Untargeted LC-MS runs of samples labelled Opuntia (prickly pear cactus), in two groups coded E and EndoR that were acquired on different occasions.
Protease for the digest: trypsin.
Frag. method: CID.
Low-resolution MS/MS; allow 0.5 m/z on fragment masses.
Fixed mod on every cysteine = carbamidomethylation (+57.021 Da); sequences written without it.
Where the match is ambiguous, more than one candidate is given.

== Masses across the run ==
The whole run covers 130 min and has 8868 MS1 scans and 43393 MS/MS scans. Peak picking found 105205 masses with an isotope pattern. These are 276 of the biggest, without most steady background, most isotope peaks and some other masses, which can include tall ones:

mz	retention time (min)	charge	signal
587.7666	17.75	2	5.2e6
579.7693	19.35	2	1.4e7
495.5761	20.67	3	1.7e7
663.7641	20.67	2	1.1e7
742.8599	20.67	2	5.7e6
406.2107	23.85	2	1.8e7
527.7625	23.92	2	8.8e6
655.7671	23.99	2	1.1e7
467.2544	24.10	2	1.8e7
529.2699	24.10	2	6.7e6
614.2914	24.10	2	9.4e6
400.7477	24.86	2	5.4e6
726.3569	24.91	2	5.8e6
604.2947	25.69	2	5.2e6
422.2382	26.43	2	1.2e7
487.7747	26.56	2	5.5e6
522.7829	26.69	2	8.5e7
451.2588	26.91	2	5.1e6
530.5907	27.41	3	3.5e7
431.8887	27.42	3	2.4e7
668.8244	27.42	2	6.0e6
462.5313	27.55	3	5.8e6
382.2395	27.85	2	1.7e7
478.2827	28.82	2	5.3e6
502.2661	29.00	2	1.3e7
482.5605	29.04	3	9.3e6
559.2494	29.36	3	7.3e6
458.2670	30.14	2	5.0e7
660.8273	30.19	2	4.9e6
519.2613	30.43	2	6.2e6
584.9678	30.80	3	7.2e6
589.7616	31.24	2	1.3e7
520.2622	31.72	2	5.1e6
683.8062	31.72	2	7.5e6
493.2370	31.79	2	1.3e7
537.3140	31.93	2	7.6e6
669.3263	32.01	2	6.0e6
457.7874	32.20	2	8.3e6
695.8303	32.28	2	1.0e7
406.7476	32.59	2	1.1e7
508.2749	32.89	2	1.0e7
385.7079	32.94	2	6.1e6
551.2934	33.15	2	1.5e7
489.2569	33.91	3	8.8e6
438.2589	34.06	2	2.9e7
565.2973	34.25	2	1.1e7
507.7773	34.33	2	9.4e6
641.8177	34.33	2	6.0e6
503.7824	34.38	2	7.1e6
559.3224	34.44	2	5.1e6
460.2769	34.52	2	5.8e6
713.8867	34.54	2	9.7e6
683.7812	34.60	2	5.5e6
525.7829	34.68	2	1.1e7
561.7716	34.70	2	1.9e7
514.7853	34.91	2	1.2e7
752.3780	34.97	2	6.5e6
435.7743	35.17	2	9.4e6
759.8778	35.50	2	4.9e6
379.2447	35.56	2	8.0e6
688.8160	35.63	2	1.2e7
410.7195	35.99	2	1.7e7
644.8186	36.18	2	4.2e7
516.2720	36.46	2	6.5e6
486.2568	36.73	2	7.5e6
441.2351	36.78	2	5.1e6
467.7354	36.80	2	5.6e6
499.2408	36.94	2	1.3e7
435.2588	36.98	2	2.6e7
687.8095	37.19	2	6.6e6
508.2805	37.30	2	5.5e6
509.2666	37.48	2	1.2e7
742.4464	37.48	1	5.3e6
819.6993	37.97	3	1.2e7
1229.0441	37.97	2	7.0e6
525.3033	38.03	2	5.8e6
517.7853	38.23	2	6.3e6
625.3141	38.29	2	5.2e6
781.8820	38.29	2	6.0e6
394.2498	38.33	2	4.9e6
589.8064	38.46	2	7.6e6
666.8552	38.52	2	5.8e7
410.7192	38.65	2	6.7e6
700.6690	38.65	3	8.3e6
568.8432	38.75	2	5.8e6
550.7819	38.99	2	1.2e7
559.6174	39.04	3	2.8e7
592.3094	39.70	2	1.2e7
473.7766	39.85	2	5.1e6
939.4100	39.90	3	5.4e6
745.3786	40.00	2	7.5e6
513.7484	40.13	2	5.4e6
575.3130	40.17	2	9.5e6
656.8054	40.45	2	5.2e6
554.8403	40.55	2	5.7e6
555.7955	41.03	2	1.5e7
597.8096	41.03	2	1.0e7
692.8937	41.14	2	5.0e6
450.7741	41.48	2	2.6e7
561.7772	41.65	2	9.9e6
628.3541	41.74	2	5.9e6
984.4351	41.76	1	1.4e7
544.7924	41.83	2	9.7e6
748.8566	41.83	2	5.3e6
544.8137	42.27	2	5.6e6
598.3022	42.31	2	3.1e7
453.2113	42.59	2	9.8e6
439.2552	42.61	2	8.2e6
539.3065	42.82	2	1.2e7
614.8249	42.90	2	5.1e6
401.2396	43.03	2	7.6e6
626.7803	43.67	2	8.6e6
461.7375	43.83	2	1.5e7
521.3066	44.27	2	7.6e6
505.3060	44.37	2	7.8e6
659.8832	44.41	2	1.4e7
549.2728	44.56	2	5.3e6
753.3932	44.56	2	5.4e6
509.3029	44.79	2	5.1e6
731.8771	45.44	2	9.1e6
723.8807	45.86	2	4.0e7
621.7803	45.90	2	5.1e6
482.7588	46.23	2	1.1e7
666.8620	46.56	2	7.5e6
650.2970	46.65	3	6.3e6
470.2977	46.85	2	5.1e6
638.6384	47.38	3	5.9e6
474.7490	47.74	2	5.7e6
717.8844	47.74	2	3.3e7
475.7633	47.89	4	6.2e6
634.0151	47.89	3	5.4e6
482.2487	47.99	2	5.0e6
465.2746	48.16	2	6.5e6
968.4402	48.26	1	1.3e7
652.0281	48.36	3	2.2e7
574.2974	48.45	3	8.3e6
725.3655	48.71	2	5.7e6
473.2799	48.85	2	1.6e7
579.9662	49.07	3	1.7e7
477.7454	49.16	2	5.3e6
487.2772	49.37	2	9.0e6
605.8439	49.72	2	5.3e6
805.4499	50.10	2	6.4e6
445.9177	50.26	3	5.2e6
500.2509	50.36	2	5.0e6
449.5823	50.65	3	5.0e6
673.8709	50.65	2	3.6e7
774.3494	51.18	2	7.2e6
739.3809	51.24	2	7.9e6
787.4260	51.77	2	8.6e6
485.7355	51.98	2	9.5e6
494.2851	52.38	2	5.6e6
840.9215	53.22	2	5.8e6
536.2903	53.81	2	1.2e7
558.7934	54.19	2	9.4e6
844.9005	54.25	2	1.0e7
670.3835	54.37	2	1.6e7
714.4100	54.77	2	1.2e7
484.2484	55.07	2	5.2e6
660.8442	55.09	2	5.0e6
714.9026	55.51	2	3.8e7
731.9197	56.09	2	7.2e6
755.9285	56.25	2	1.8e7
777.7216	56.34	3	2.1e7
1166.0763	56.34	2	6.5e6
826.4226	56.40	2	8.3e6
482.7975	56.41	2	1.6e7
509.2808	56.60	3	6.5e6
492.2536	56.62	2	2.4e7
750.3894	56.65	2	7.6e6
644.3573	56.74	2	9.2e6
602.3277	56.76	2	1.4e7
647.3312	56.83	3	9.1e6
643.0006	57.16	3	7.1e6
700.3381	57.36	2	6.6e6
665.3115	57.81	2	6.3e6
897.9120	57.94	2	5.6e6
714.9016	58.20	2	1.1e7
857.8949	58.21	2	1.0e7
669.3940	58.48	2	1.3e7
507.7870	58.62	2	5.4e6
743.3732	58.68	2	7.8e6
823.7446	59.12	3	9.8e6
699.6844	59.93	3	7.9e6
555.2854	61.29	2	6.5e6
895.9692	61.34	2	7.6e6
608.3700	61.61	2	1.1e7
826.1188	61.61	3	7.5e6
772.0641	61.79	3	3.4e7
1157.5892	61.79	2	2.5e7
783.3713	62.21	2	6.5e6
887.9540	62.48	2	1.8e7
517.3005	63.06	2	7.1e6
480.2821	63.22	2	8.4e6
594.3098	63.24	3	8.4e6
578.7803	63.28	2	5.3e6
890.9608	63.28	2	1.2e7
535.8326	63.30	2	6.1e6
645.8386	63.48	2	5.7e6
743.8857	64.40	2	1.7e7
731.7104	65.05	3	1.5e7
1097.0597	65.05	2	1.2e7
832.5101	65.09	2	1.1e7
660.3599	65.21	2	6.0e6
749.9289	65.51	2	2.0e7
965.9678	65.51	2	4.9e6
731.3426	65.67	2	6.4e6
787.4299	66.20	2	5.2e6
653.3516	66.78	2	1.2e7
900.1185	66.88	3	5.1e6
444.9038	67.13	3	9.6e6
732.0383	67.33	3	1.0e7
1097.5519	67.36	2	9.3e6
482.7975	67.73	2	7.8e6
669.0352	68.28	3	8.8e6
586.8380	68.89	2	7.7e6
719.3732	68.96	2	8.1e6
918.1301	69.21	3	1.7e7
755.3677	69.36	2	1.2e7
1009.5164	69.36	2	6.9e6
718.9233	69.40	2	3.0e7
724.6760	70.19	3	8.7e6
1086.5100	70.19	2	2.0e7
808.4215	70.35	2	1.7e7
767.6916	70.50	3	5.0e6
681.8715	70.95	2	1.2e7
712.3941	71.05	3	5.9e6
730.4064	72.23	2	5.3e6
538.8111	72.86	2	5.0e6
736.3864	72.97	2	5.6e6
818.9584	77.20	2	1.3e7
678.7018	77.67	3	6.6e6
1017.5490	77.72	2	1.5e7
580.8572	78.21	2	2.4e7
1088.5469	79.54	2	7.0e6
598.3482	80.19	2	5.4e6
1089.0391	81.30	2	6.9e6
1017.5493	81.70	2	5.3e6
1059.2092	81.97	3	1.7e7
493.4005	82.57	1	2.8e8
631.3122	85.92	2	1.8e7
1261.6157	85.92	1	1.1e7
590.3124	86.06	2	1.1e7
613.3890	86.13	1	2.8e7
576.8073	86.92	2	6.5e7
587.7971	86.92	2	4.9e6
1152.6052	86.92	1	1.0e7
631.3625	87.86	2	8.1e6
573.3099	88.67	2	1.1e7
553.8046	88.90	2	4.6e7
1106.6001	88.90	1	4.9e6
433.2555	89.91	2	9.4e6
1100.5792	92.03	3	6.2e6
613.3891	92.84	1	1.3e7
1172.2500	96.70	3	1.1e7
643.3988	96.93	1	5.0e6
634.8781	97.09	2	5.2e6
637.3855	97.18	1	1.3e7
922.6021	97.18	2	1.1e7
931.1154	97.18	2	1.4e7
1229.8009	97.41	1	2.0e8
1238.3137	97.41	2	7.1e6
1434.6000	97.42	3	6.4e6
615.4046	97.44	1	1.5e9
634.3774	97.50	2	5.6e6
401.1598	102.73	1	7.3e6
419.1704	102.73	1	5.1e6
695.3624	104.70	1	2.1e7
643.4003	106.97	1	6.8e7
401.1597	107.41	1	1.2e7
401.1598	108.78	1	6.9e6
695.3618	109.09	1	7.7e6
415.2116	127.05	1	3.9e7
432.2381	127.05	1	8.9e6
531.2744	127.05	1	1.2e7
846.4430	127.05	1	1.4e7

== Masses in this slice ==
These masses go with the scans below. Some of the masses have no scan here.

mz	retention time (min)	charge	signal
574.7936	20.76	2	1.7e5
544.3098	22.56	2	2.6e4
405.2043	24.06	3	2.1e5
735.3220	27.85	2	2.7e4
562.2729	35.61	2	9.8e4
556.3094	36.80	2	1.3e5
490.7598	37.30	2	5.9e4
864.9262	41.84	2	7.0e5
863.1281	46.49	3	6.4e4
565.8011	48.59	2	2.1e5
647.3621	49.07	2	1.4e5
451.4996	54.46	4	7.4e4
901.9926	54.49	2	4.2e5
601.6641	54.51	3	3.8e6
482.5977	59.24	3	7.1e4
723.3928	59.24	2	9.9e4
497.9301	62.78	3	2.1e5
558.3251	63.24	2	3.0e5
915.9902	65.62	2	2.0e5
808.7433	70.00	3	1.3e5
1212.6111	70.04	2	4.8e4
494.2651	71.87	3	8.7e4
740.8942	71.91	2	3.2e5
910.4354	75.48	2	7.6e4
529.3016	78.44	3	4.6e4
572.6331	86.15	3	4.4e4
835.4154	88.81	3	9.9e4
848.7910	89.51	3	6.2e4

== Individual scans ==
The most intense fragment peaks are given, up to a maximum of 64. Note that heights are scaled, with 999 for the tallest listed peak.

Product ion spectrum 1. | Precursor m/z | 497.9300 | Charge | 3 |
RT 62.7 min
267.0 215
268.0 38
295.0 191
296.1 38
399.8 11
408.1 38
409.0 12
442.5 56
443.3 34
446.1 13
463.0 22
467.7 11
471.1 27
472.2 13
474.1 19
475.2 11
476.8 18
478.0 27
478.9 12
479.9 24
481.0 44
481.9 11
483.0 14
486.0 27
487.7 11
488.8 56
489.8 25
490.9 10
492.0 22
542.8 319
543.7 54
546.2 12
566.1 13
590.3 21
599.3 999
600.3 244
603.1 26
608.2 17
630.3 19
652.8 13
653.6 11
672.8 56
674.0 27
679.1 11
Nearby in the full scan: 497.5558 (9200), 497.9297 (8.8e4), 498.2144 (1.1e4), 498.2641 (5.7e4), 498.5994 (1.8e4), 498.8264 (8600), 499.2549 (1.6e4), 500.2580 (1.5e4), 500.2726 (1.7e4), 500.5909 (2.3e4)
Best hit: FFISLFEHPAQR - good
Explained peaks: a2+ 267.0, b2+ 295.0, b3+ 408.1, b3+ isotope 409.0, y4+ 471.1, y9++ 542.8, y10++ 599.3, y11++ 672.8

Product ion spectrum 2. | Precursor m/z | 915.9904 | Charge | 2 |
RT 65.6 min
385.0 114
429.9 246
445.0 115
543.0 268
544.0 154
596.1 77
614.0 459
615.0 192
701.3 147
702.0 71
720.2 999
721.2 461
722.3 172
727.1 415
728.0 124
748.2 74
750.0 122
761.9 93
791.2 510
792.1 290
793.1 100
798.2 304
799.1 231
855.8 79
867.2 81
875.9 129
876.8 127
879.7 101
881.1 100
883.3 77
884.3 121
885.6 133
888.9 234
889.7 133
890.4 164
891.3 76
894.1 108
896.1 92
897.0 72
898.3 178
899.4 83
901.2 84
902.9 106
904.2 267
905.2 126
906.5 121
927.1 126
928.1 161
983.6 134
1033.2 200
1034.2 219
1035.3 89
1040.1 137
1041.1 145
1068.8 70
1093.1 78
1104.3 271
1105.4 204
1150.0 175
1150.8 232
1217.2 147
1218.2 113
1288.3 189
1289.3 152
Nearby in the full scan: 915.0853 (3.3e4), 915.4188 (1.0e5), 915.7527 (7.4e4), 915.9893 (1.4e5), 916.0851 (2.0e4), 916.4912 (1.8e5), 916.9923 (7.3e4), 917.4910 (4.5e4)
Best hit: (fo)-SAQDIALAELAPTHPIR - good
Explained peaks: y3+ 385.0, b4+ 429.9, b5+ 543.0, b6-H2O+ 596.1, b6+ 614.0, b6+ isotope 615.0, y13++ 701.3, y6-H2O+ 702.0, y6+ 720.2, y6+ isotope 721.2, b7+ 727.1, b7+ isotope 728.0, y7+ 791.2, y7+ isotope 792.1, b8+ 798.2, y8+ 904.2, y8+ isotope 905.2, b9+ 927.1, y9+ 1033.2, y10+ 1104.3, y10+ isotope 1105.4

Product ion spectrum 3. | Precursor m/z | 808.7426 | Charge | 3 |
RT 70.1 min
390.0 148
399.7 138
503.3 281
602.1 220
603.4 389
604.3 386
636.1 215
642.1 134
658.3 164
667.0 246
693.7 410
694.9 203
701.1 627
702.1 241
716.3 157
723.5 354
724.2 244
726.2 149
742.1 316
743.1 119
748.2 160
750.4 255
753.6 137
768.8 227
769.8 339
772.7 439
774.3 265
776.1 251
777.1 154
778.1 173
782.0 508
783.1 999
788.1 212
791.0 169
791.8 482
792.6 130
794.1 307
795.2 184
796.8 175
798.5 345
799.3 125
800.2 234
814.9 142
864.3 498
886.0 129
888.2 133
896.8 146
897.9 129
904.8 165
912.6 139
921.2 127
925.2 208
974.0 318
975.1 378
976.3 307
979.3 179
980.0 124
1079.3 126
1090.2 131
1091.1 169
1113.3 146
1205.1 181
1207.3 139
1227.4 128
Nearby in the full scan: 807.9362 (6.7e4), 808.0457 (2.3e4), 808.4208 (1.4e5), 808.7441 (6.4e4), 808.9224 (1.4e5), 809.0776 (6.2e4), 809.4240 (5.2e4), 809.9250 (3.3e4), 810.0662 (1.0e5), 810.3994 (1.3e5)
Best hit: GYM(ox)VSFGQSSGTPDPVPLSAIAVK - good
Explained peaks: y8++ 399.7, y12++ 603.4, b13++ 658.3, b6+ 701.1, b6+ isotope 702.1, y15++ 726.2, y16++ 769.8, y8+ 798.5, y8+ isotope 799.3, b8+ 886.0, y20++ 979.3, b22++ 1090.2

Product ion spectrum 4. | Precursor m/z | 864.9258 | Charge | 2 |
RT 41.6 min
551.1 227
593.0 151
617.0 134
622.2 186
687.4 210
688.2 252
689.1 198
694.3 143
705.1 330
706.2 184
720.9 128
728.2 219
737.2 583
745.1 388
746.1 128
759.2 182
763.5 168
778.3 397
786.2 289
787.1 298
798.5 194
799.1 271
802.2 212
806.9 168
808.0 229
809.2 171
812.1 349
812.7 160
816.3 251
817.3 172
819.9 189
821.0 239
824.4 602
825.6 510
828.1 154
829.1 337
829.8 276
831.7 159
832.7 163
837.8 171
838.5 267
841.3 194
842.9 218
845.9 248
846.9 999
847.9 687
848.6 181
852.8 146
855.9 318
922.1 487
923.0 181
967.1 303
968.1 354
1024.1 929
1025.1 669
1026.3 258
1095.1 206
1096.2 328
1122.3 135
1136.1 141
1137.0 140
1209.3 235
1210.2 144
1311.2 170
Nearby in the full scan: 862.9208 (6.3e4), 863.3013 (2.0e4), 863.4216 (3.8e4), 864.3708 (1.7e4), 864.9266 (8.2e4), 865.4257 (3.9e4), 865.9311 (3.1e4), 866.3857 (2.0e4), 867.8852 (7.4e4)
Best hit: GVVYTNAGPTFASESTK - firm
Explained peaks: y5+ 551.1, b6-NH3+ 617.0, y6+ 622.2, b7-NH3+ 688.2, b7+ 705.1, b7+ isotope 706.2, y14++ 737.2, precursor-H2O++ 855.9, y9+ 967.1, y10+ 1024.1, y10+ isotope 1025.1, y11+ 1095.1, y12+ 1209.3, y12+ isotope 1210.2

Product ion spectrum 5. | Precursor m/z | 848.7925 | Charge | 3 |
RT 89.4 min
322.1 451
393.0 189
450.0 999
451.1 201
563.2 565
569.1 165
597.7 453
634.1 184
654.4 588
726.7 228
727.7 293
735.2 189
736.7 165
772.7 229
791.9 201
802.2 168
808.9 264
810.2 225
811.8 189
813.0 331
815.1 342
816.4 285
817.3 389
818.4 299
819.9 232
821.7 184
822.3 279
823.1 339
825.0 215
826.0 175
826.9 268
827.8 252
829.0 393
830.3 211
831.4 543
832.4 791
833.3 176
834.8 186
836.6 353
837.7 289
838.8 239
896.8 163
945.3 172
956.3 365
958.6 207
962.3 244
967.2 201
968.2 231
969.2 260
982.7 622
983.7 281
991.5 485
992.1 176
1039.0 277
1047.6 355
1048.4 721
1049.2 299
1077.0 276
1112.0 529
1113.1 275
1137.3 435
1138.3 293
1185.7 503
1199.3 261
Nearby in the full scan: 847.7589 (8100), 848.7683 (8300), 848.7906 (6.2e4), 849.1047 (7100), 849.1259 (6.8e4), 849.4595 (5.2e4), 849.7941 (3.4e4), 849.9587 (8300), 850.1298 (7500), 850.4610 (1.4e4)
Best hit: PASQTPSQAVAVGIFQINTAIGAFR - good
Explained peaks: y2+ 322.1, y3+ 393.0, y4+ 450.0, y4+ isotope 451.1, y5+ 563.2, b12++ 569.1, b13++ 597.7, y6+ 634.1, b14++ 654.4, b15++ 727.7, y7+ 735.2, b16++ 791.9, y9-NH3+ 945.3, b19++ 956.3, y9+ 962.3, b10+ 967.2, b20++ 991.5, b21-H2O++ 1039.0, b21++ 1048.4, b23++ 1112.0, b12+ 1137.3, b12+ isotope 1138.3, b24++ 1185.7

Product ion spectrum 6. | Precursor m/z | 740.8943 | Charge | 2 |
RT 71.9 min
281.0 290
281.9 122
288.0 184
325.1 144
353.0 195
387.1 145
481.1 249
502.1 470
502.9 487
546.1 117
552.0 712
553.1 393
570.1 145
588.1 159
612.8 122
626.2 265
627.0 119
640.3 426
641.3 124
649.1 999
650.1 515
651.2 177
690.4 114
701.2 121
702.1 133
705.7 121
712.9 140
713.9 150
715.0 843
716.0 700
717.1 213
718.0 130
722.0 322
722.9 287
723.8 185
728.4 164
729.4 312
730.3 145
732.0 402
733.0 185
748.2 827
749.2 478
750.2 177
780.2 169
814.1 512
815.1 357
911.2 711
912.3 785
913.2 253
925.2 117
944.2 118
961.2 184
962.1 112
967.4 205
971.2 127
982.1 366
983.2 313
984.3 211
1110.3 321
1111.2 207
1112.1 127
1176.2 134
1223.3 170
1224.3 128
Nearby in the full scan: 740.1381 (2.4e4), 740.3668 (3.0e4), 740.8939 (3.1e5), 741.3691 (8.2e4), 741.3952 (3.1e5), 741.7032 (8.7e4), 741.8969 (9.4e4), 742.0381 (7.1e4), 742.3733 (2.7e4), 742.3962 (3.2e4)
Best hit: EQIQAYVFDVIR - firm
Explained peaks: y2+ 288.0, b3-H2O+ 353.0, y3+ 387.1, b4-H2O+ 481.1, y4+ 502.1, b5-H2O+ 552.0, b5+ 570.1, y5+ 649.1, y5+ isotope 650.1, precursor-H2O++ 732.0, y6+ 748.2, y6+ isotope 749.2, y7+ 911.2, b8-H2O+ 961.2, b8-H2O+ isotope 962.1, y8+ 982.1, y9+ 1110.3, y9+ isotope 1111.2, y10+ 1223.3, y10+ isotope 1224.3

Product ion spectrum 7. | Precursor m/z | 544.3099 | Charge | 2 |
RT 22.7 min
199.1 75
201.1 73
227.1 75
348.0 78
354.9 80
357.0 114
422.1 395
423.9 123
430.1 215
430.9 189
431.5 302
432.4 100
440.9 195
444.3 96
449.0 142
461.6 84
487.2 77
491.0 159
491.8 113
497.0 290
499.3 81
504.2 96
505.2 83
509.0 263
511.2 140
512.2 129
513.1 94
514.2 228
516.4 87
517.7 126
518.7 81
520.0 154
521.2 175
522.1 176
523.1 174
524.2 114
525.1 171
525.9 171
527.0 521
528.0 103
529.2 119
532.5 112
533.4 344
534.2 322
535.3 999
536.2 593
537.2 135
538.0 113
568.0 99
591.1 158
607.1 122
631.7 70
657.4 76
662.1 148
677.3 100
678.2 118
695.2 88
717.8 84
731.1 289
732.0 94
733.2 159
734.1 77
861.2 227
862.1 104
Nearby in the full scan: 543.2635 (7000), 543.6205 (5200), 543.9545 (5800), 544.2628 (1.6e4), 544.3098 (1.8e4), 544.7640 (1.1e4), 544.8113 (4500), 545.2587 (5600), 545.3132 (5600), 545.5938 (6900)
Best hit: LIQAAAATGGSK - firm
Explained peaks: a2+ 199.1, b2+ 227.1, y4+ 348.0, b3+ 354.9, y10++ 431.5, y5+ 449.0, b5+ 497.0, y6+ 520.0, precursor-H2O++ 535.3, b6+ 568.0, y7+ 591.1, y8+ 662.1, y9+ 733.2, y9+ isotope 734.1, y10+ 861.2, y10+ isotope 862.1

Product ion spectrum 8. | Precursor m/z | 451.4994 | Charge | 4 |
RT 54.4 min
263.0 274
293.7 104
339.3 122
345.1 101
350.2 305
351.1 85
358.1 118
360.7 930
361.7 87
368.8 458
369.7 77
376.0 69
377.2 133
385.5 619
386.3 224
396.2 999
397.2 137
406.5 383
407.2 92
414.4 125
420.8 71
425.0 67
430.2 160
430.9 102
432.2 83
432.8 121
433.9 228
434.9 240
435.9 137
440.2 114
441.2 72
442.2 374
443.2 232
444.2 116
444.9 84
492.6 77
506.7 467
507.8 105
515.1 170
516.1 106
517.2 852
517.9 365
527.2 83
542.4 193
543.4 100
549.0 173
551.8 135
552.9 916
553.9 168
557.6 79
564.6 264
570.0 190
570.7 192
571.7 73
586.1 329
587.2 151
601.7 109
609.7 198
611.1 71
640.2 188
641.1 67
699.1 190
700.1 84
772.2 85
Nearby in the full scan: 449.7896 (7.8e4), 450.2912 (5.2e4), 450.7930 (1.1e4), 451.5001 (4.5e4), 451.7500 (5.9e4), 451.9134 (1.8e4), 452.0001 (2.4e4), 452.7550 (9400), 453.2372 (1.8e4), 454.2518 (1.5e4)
Compared with scan 2, this peptide measures about 28.00 Da lighter. Moved by the same mass: that scan's b5+ to 515.1, b6+ to 586.1, b7+ to 699.1.
Best hit: SAQDIALAELAPTHPIR - firm
Explained peaks: y6++ 360.7, y10+++ 368.8, b8++ 385.5, y7++ 396.2, y11+++ 406.5, b10++ 506.7, b5+ 515.1, y9++ 517.2, b11++ 542.4, y10++ 552.9, b6+ 586.1, b6+ isotope 587.2, b7+ 699.1, b7+ isotope 700.1

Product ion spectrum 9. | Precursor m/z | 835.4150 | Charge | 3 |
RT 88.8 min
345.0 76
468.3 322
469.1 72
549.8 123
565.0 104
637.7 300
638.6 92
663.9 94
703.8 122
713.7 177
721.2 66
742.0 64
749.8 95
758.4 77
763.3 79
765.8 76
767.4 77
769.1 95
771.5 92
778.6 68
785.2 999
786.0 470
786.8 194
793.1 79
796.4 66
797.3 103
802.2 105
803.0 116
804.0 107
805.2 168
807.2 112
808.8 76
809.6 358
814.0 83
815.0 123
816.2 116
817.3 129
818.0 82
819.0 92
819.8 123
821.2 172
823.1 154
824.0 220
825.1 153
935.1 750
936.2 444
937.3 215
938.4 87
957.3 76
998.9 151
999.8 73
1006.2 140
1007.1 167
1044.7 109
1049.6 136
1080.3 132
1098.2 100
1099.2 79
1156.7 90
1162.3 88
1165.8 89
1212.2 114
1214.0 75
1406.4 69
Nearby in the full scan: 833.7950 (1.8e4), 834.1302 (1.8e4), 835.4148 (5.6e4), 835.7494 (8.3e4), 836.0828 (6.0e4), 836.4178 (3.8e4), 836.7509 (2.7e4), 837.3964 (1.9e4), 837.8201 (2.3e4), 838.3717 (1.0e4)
Best hit: LASCFLDSLATLNYPAW(ox)GYGLR - tentative
Explained peaks: y3+ 345.0, y8++ 468.3, y9++ 549.8, b13++ 703.8, y12++ 713.7, y13++ 749.8, y6+ 767.4, b14++ 785.2, b7+ 807.2, y8+ 935.1, y8+ isotope 936.2, b18++ 998.9, b21-H2O++ 1156.7, b21++ 1165.8

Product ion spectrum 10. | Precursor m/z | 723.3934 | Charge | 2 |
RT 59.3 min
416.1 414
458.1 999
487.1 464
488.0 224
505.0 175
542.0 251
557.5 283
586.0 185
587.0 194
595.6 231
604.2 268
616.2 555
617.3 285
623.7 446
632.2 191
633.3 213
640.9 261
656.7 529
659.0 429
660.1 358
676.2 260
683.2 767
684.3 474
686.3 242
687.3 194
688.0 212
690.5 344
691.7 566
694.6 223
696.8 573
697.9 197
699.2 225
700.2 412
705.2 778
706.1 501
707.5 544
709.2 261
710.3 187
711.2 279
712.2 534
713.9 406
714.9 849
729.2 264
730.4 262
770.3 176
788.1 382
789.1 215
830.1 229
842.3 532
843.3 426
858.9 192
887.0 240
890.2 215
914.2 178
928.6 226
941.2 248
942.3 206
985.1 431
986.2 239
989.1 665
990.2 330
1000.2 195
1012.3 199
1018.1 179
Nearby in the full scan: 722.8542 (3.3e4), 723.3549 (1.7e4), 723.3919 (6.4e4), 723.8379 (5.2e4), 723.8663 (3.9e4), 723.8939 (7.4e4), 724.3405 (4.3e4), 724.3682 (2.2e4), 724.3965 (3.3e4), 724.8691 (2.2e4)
Best hit: TNM(ox)AAVLLEAGLAR - firm
Explained peaks: y4+ 416.1, y5+ 487.1, b5+ 505.0, b6-H2O+ 586.0, b6-NH3+ 587.0, b6+ 604.2, y6+ 616.2, y6+ isotope 617.3, b7-H2O+ 699.2, y7+ 729.2, b8+ 830.1, y8+ 842.3, b10-H2O+ or y10+ 1012.3

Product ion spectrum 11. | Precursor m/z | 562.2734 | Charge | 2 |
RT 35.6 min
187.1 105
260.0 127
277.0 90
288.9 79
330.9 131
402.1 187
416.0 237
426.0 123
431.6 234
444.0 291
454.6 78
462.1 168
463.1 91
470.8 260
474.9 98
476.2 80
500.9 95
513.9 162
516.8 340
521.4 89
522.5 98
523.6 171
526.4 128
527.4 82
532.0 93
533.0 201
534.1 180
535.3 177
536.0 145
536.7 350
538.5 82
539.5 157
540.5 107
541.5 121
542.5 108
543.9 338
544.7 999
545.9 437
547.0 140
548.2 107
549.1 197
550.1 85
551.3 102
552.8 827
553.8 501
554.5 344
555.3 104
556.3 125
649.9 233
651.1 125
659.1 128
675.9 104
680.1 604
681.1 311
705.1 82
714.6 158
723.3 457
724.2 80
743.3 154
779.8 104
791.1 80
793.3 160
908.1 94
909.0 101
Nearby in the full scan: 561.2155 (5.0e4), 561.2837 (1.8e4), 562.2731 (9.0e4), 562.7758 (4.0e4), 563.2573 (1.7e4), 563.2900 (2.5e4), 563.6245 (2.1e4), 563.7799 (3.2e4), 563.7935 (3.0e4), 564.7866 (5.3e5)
Best hit: SGDAIFASAER - tentative
Explained peaks: b3+ 260.0, b4+ 330.9, b5-H2O+ 426.0, b5+ 444.0, y4+ 462.1, y5+ 533.0, precursor-H2O++ 552.8, y6+ 680.1, y6+ isotope 681.1, y7+ 793.3

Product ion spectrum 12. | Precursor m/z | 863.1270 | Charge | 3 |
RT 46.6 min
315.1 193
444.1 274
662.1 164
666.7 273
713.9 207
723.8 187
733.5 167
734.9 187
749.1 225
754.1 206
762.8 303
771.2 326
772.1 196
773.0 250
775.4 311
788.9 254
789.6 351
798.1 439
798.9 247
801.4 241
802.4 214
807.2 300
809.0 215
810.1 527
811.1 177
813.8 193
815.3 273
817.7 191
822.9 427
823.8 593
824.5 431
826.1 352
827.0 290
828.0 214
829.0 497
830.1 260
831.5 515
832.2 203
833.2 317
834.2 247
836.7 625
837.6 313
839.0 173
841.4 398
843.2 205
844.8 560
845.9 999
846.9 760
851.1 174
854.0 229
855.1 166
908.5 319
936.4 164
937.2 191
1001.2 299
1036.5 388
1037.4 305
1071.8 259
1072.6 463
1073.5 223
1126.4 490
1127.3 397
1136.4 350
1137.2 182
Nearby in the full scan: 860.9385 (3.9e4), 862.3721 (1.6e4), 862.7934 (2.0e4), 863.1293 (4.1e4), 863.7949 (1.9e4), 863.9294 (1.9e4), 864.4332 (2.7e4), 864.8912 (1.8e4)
Best hit: LASVPAGGGAVAVAAAPAGGGAAAGGAAAEPAK via the M+1 peak - tentative
Explained peaks: y3+ 315.1, y4+ 444.1, y19++ 733.5, y9+ 771.2, y9+ isotope 772.1, y22++ 854.0, b24++ 908.5, b25++ 937.2, b27++ 1001.2, b28++ 1036.5

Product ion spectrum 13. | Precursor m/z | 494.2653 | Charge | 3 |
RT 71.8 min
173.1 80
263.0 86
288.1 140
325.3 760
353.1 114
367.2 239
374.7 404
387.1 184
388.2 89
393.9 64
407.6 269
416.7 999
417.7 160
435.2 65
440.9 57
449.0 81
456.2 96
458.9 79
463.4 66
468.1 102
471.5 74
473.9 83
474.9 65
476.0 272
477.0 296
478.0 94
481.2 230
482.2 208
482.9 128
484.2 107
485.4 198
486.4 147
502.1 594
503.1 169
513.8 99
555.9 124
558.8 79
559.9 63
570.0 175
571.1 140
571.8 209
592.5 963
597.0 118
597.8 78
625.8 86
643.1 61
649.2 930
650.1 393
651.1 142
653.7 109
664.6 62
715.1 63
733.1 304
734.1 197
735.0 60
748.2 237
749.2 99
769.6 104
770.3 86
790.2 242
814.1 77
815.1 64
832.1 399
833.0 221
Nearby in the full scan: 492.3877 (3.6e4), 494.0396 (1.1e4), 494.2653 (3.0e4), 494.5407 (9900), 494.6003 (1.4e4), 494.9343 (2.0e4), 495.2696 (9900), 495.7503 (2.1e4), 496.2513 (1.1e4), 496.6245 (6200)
Same neutral mass as scan 6, at another charge and at about the same time. Recurring here: scan 6's b5+, y2+, y3+, y4+, y5+ and y6+.
Best hit: EQIQAYVFDVIR - firm
Explained peaks: y2+ 288.1, y5++ 325.3, b6++ 367.2, y6++ 374.7, y3+ 387.1, b7-H2O++ 407.6, b7++ 416.7, y7++ 456.2, b8-H2O++ 481.2, y4+ 502.1, y4+ isotope 503.1, y9++ 555.9, b5+ 570.0, b10++ 597.0, y5+ 649.2, y5+ isotope 650.1, b11++ 653.7, b6-H2O+ 715.1, b6+ 733.1, y6+ 748.2, y6+ isotope 749.2, b7+ 832.1, b7+ isotope 833.0

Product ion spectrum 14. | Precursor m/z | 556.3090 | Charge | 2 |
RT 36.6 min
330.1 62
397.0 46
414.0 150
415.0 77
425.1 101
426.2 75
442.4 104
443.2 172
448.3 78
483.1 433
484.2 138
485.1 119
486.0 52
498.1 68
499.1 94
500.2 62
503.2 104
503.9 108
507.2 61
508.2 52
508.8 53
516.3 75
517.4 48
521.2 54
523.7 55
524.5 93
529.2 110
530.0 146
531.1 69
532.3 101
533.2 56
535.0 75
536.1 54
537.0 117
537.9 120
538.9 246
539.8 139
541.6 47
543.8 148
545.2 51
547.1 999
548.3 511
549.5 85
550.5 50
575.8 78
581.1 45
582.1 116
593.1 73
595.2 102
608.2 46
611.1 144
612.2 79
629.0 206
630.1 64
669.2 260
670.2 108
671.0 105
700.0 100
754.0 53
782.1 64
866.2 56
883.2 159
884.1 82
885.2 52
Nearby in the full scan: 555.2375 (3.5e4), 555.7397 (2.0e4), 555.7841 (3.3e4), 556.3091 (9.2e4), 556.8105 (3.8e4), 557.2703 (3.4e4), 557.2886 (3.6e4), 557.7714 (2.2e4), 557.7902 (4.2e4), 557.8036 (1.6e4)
Best hit: VETISVPNPR - firm
Explained peaks: b3+ 330.1, b4-H2O+ 425.1, b4+ 443.2, y4+ 483.1, y4+ isotope 484.2, b5+ 530.0, b5+ isotope 531.1, precursor-H2O++ 547.1, y5+ 582.1, b6-H2O+ 611.1, b6+ 629.0, b6+ isotope 630.1, y6+ 669.2, y6+ isotope 670.2, y8-NH3+ 866.2, y8+ 883.2, y8+ isotope 884.1

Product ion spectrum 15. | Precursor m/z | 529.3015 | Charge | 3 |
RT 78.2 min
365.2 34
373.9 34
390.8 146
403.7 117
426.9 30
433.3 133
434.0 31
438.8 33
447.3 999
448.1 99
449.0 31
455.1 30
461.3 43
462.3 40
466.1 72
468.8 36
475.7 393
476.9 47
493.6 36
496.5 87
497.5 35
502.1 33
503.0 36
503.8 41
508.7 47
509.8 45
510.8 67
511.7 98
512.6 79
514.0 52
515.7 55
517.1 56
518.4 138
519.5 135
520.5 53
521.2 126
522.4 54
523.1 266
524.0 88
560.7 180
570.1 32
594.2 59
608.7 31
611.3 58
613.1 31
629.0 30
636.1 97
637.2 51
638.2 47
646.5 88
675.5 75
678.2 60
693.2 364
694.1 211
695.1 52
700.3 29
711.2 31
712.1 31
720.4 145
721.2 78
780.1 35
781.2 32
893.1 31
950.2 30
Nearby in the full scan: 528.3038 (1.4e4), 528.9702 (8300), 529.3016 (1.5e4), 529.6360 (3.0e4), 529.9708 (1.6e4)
Best hit: FHLPVWLGIGTAFK - firm
Explained peaks: y3+ 365.2, b6++ 390.8, y8++ 403.7, b7++ 447.3, y4+ 466.1, b8++ 475.7, y9++ 496.5, y5+ 523.1, y5+ isotope 524.0, b10++ 560.7, b5+ 594.2, y6+ 636.1, y6+ isotope 637.2, b12++ 646.5, y7+ 693.2, y7+ isotope 694.1, b13++ or y13++ 720.4, b6+ 780.1

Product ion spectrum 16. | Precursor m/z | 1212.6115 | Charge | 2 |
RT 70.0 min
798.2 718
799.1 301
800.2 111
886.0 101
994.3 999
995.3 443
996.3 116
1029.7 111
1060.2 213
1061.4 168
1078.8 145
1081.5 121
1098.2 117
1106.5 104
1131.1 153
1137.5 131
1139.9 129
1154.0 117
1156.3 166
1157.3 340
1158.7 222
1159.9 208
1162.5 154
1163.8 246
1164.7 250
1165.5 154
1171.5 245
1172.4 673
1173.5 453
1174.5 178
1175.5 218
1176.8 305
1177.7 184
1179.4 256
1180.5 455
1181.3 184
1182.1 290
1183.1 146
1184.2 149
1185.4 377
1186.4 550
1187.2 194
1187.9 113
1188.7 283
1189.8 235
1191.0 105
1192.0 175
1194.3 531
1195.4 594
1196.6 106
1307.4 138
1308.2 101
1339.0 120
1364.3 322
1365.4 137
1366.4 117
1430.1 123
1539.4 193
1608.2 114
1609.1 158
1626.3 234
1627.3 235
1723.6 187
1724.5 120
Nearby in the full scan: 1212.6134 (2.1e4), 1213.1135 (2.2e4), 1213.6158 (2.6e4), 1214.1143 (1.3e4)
Best hit: GYM(ox)VSFGQSSGTPDPVPLSAIAVK - good
Explained peaks: y8+ 798.2, y8+ isotope 799.1, b8+ 886.0, y10+ 994.3, y10+ isotope 995.3, b10+ 1060.2, b10+ isotope 1061.4, y13+ 1307.4, y14+ 1364.3, y14+ isotope 1365.4, b16+ 1626.3, b16+ isotope 1627.3, y18+ or b17+ 1723.6

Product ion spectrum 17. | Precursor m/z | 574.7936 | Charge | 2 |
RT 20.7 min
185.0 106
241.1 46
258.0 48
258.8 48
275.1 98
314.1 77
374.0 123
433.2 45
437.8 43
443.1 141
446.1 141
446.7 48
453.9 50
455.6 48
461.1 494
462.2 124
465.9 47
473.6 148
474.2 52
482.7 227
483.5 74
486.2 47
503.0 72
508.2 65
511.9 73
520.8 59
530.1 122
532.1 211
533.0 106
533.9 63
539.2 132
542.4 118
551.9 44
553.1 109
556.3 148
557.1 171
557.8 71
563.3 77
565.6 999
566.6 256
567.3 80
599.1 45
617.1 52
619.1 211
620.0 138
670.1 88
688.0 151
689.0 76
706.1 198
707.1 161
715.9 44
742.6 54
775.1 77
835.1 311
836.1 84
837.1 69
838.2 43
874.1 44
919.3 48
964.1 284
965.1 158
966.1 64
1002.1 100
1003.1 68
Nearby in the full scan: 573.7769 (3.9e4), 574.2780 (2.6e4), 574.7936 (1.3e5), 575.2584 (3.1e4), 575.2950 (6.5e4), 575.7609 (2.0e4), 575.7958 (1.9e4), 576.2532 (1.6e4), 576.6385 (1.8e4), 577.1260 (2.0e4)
Best hit: ALEESSASVQK - firm
Explained peaks: b2+ 185.0, y2+ 275.1, b3+ 314.1, y3+ 374.0, b4+ 443.1, y4+ 461.1, y4+ isotope 462.2, y9++ 482.7, b5-H2O+ 511.9, b5+ 530.1, y5+ 532.1, y10++ 539.2, precursor-H2O++ 565.6, b6-H2O+ 599.1, b6+ 617.1, y6+ 619.1, b7-H2O+ 670.1, b7+ 688.0, b7+ isotope 689.0, y7+ 706.1, b8+ 775.1, y8+ 835.1, y8+ isotope 836.1, b9+ 874.1, y9+ 964.1, y9+ isotope 965.1, b10+ 1002.1, b10+ isotope 1003.1

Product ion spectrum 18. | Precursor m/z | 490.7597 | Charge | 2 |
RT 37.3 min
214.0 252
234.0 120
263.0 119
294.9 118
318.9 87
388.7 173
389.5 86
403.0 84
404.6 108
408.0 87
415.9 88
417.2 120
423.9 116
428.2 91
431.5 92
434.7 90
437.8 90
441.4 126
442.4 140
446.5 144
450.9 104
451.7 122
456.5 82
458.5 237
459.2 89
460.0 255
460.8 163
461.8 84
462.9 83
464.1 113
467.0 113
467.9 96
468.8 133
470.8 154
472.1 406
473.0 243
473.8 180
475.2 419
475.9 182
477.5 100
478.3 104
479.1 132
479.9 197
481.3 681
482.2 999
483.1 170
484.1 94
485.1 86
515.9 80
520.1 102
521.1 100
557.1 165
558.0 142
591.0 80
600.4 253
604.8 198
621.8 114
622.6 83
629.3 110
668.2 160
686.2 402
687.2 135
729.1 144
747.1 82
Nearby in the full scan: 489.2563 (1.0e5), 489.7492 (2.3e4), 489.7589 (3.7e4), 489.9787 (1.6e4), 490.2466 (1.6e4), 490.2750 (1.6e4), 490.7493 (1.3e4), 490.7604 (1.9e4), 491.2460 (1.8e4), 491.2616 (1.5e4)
Best hit: FM(ox)EPLISK - tentative
Explained peaks: y2+ 234.0, b2+ 294.9, b3+ 423.9, y4+ 460.0, precursor-H2O++ 481.3, y5+ 557.1, y6+ 686.2, y6+ isotope 687.2, b6-H2O+ 729.1, b6+ 747.1

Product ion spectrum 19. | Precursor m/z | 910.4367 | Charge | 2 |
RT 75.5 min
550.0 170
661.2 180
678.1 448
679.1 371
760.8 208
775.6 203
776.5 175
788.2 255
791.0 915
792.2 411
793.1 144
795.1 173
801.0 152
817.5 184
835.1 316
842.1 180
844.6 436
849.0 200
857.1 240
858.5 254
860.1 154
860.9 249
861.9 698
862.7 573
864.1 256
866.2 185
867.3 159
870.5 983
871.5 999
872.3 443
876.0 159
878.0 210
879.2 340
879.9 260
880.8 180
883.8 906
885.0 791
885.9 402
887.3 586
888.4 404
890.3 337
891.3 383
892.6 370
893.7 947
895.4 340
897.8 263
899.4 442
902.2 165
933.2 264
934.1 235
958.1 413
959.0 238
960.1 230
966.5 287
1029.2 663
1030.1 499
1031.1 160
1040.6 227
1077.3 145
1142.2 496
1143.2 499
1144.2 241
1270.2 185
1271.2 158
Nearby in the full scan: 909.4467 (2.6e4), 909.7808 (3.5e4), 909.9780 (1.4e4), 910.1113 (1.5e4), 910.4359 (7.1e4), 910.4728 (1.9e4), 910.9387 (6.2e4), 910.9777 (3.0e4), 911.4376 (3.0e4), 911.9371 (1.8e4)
Best hit: ISAEEDELAALQAEM(ox)AL - good
Explained peaks: y5+ 550.0, y6+ 678.1, y7+ 791.0, y7+ isotope 792.2, b8+ 887.3, b8+ isotope 888.4, y9+ 933.2, b9+ 958.1, b9+ isotope 959.0, b10+ 1029.2, b10+ isotope 1030.1, b11+ 1142.2, b12+ 1270.2, b12+ isotope 1271.2

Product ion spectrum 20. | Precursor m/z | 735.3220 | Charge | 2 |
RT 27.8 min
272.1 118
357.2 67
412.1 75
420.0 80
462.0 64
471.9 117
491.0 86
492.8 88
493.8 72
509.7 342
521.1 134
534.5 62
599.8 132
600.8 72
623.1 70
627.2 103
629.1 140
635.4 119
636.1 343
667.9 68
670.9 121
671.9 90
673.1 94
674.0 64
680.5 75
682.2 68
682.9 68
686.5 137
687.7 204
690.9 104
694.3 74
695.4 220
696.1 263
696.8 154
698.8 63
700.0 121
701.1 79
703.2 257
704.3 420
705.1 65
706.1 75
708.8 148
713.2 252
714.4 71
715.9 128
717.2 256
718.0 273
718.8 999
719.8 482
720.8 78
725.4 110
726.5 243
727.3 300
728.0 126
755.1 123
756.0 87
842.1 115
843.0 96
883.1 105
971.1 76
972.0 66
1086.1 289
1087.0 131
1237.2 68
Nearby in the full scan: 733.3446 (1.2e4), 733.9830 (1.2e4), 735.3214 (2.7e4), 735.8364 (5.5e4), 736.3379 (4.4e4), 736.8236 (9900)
Best hit: no peptide assigned

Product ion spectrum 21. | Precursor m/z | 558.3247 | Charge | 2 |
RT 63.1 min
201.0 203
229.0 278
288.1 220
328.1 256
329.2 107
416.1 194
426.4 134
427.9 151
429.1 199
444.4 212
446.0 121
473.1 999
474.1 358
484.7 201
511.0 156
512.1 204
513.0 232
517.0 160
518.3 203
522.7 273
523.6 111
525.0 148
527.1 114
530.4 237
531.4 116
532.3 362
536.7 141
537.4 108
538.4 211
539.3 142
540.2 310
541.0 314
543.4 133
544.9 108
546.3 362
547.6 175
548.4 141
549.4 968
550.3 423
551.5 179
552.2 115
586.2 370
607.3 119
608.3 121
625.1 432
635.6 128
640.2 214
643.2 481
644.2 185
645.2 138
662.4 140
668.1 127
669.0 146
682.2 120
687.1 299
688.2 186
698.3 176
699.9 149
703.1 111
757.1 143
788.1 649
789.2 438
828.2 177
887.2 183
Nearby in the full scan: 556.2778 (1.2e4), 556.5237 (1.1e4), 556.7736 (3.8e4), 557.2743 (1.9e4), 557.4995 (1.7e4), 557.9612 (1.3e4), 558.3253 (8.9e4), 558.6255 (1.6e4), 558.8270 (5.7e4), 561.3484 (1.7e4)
Best hit: DLVTTLGQLR - firm
Explained peaks: a2+ 201.0, b2+ 229.0, y2+ 288.1, b3+ 328.1, y3+ 416.1, b4+ 429.1, y4+ 473.1, y4+ isotope 474.1, b5-H2O+ 512.1, precursor-H2O++ 549.4, y5+ 586.2, b6-H2O+ 625.1, b6+ 643.2, b6+ isotope 644.2, b7-H2O+ 682.2, y6+ 687.1, y7+ 788.1, b8+ 828.2

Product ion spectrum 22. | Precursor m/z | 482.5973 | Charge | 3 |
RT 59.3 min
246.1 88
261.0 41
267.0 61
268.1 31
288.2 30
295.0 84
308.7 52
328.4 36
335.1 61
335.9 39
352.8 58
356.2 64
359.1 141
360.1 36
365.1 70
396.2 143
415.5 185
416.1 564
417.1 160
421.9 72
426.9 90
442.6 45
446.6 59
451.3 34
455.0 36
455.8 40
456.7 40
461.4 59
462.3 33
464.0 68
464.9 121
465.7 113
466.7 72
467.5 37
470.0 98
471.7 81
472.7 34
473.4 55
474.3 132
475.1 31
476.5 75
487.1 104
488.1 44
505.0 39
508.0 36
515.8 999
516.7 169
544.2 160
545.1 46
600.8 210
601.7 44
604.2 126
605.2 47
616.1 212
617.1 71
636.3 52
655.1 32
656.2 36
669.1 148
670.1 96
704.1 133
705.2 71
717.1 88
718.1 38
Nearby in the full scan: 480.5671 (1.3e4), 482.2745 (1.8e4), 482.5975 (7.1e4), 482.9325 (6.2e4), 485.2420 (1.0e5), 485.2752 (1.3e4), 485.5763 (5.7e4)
Same neutral mass as scan 10, in a different charge state and at about the same time. Recurring here: scan 10's b5+, b6+, y4+ and y5+.
Best hit: TNM(ox)AAVLLEAGLAR - firm
Explained peaks: y2+ 246.1, y3+ 359.1, y3+ isotope 360.1, b8++ 415.5, y4+ 416.1, y4+ isotope 417.1, y5+ 487.1, b5+ 505.0, b10++ 515.8, b11++ 544.2, b12++ 600.8, b6+ 604.2, b6+ isotope 605.2, y6+ or y12++ 616.1, b7+ 717.1, b7+ isotope 718.1

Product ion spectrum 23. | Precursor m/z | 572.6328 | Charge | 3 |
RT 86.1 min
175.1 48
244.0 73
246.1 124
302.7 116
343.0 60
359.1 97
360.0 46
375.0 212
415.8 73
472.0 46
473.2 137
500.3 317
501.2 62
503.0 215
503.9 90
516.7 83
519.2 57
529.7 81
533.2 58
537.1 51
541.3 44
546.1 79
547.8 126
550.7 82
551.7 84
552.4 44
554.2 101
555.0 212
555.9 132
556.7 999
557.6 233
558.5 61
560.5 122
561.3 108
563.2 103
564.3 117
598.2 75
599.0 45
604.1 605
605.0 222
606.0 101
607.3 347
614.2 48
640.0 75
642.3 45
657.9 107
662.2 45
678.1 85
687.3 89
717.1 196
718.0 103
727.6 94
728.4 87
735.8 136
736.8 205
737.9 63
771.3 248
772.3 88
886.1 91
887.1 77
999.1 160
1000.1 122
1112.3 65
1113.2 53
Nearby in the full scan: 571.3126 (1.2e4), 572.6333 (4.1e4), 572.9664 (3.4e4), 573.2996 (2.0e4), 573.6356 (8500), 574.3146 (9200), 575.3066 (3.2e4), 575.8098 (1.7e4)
Best hit: DQVESVIDLITQEAR - firm
Explained peaks: y1+ 175.1, b2+ 244.0, y2+ 246.1, y5++ 302.7, b3+ 343.0, y6++ 359.1, y3+ 375.0, y7++ 415.8, b4+ 472.0, y8++ 473.2, b9++ 500.3, y4+ 503.0, y4+ isotope 503.9, y9++ 529.7, b10-H2O++ 547.8, b10++ 556.7, b11-H2O++ 598.2, y5+ 604.1, y5+ isotope 605.0, b11++ 607.3, b6-H2O+ 640.0, b6+ 657.9, b12-H2O++ 662.2, y12++ 687.3, y6+ 717.1, y6+ isotope 718.0, b13++ 735.8, y13++ 736.8, b7+ or b14++ 771.3, b8+ 886.1, b9+ 999.1, b9+ isotope 1000.1, b10+ 1112.3, b10+ isotope 1113.2

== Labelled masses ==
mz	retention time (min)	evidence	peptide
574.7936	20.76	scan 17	ALEESSASVQK
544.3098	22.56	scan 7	LIQAAAATGGSK
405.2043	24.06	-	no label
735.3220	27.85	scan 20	no label
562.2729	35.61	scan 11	SGDAIFASAER (uncertain)
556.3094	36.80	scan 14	VETISVPNPR
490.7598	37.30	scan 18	FM(ox)EPLISK (only a guess)
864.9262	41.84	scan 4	GVVYTNAGPTFASESTK
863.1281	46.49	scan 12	LASVPAGGGAVAVAAAPAGGGAAAGGAAAEPAK via the M+1 peak (uncertain)
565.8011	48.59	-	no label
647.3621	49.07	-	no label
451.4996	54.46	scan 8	SAQDIALAELAPTHPIR
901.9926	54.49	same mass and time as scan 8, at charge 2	SAQDIALAELAPTHPIR
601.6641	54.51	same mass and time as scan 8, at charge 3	SAQDIALAELAPTHPIR
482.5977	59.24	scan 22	TNM(ox)AAVLLEAGLAR
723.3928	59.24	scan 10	TNM(ox)AAVLLEAGLAR
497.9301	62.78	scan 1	FFISLFEHPAQR
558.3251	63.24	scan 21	DLVTTLGQLR
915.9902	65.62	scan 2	(fo)-SAQDIALAELAPTHPIR
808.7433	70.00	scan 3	GYM(ox)VSFGQSSGTPDPVPLSAIAVK
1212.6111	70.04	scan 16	GYM(ox)VSFGQSSGTPDPVPLSAIAVK
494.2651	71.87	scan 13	EQIQAYVFDVIR
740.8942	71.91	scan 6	EQIQAYVFDVIR
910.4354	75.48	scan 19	ISAEEDELAALQAEM(ox)AL
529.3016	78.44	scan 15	FHLPVWLGIGTAFK
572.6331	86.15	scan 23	DQVESVIDLITQEAR
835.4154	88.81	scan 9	LASCFLDSLATLNYPAW(ox)GYGLR (only a guess)
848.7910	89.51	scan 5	PASQTPSQAVAVGIFQINTAIGAFR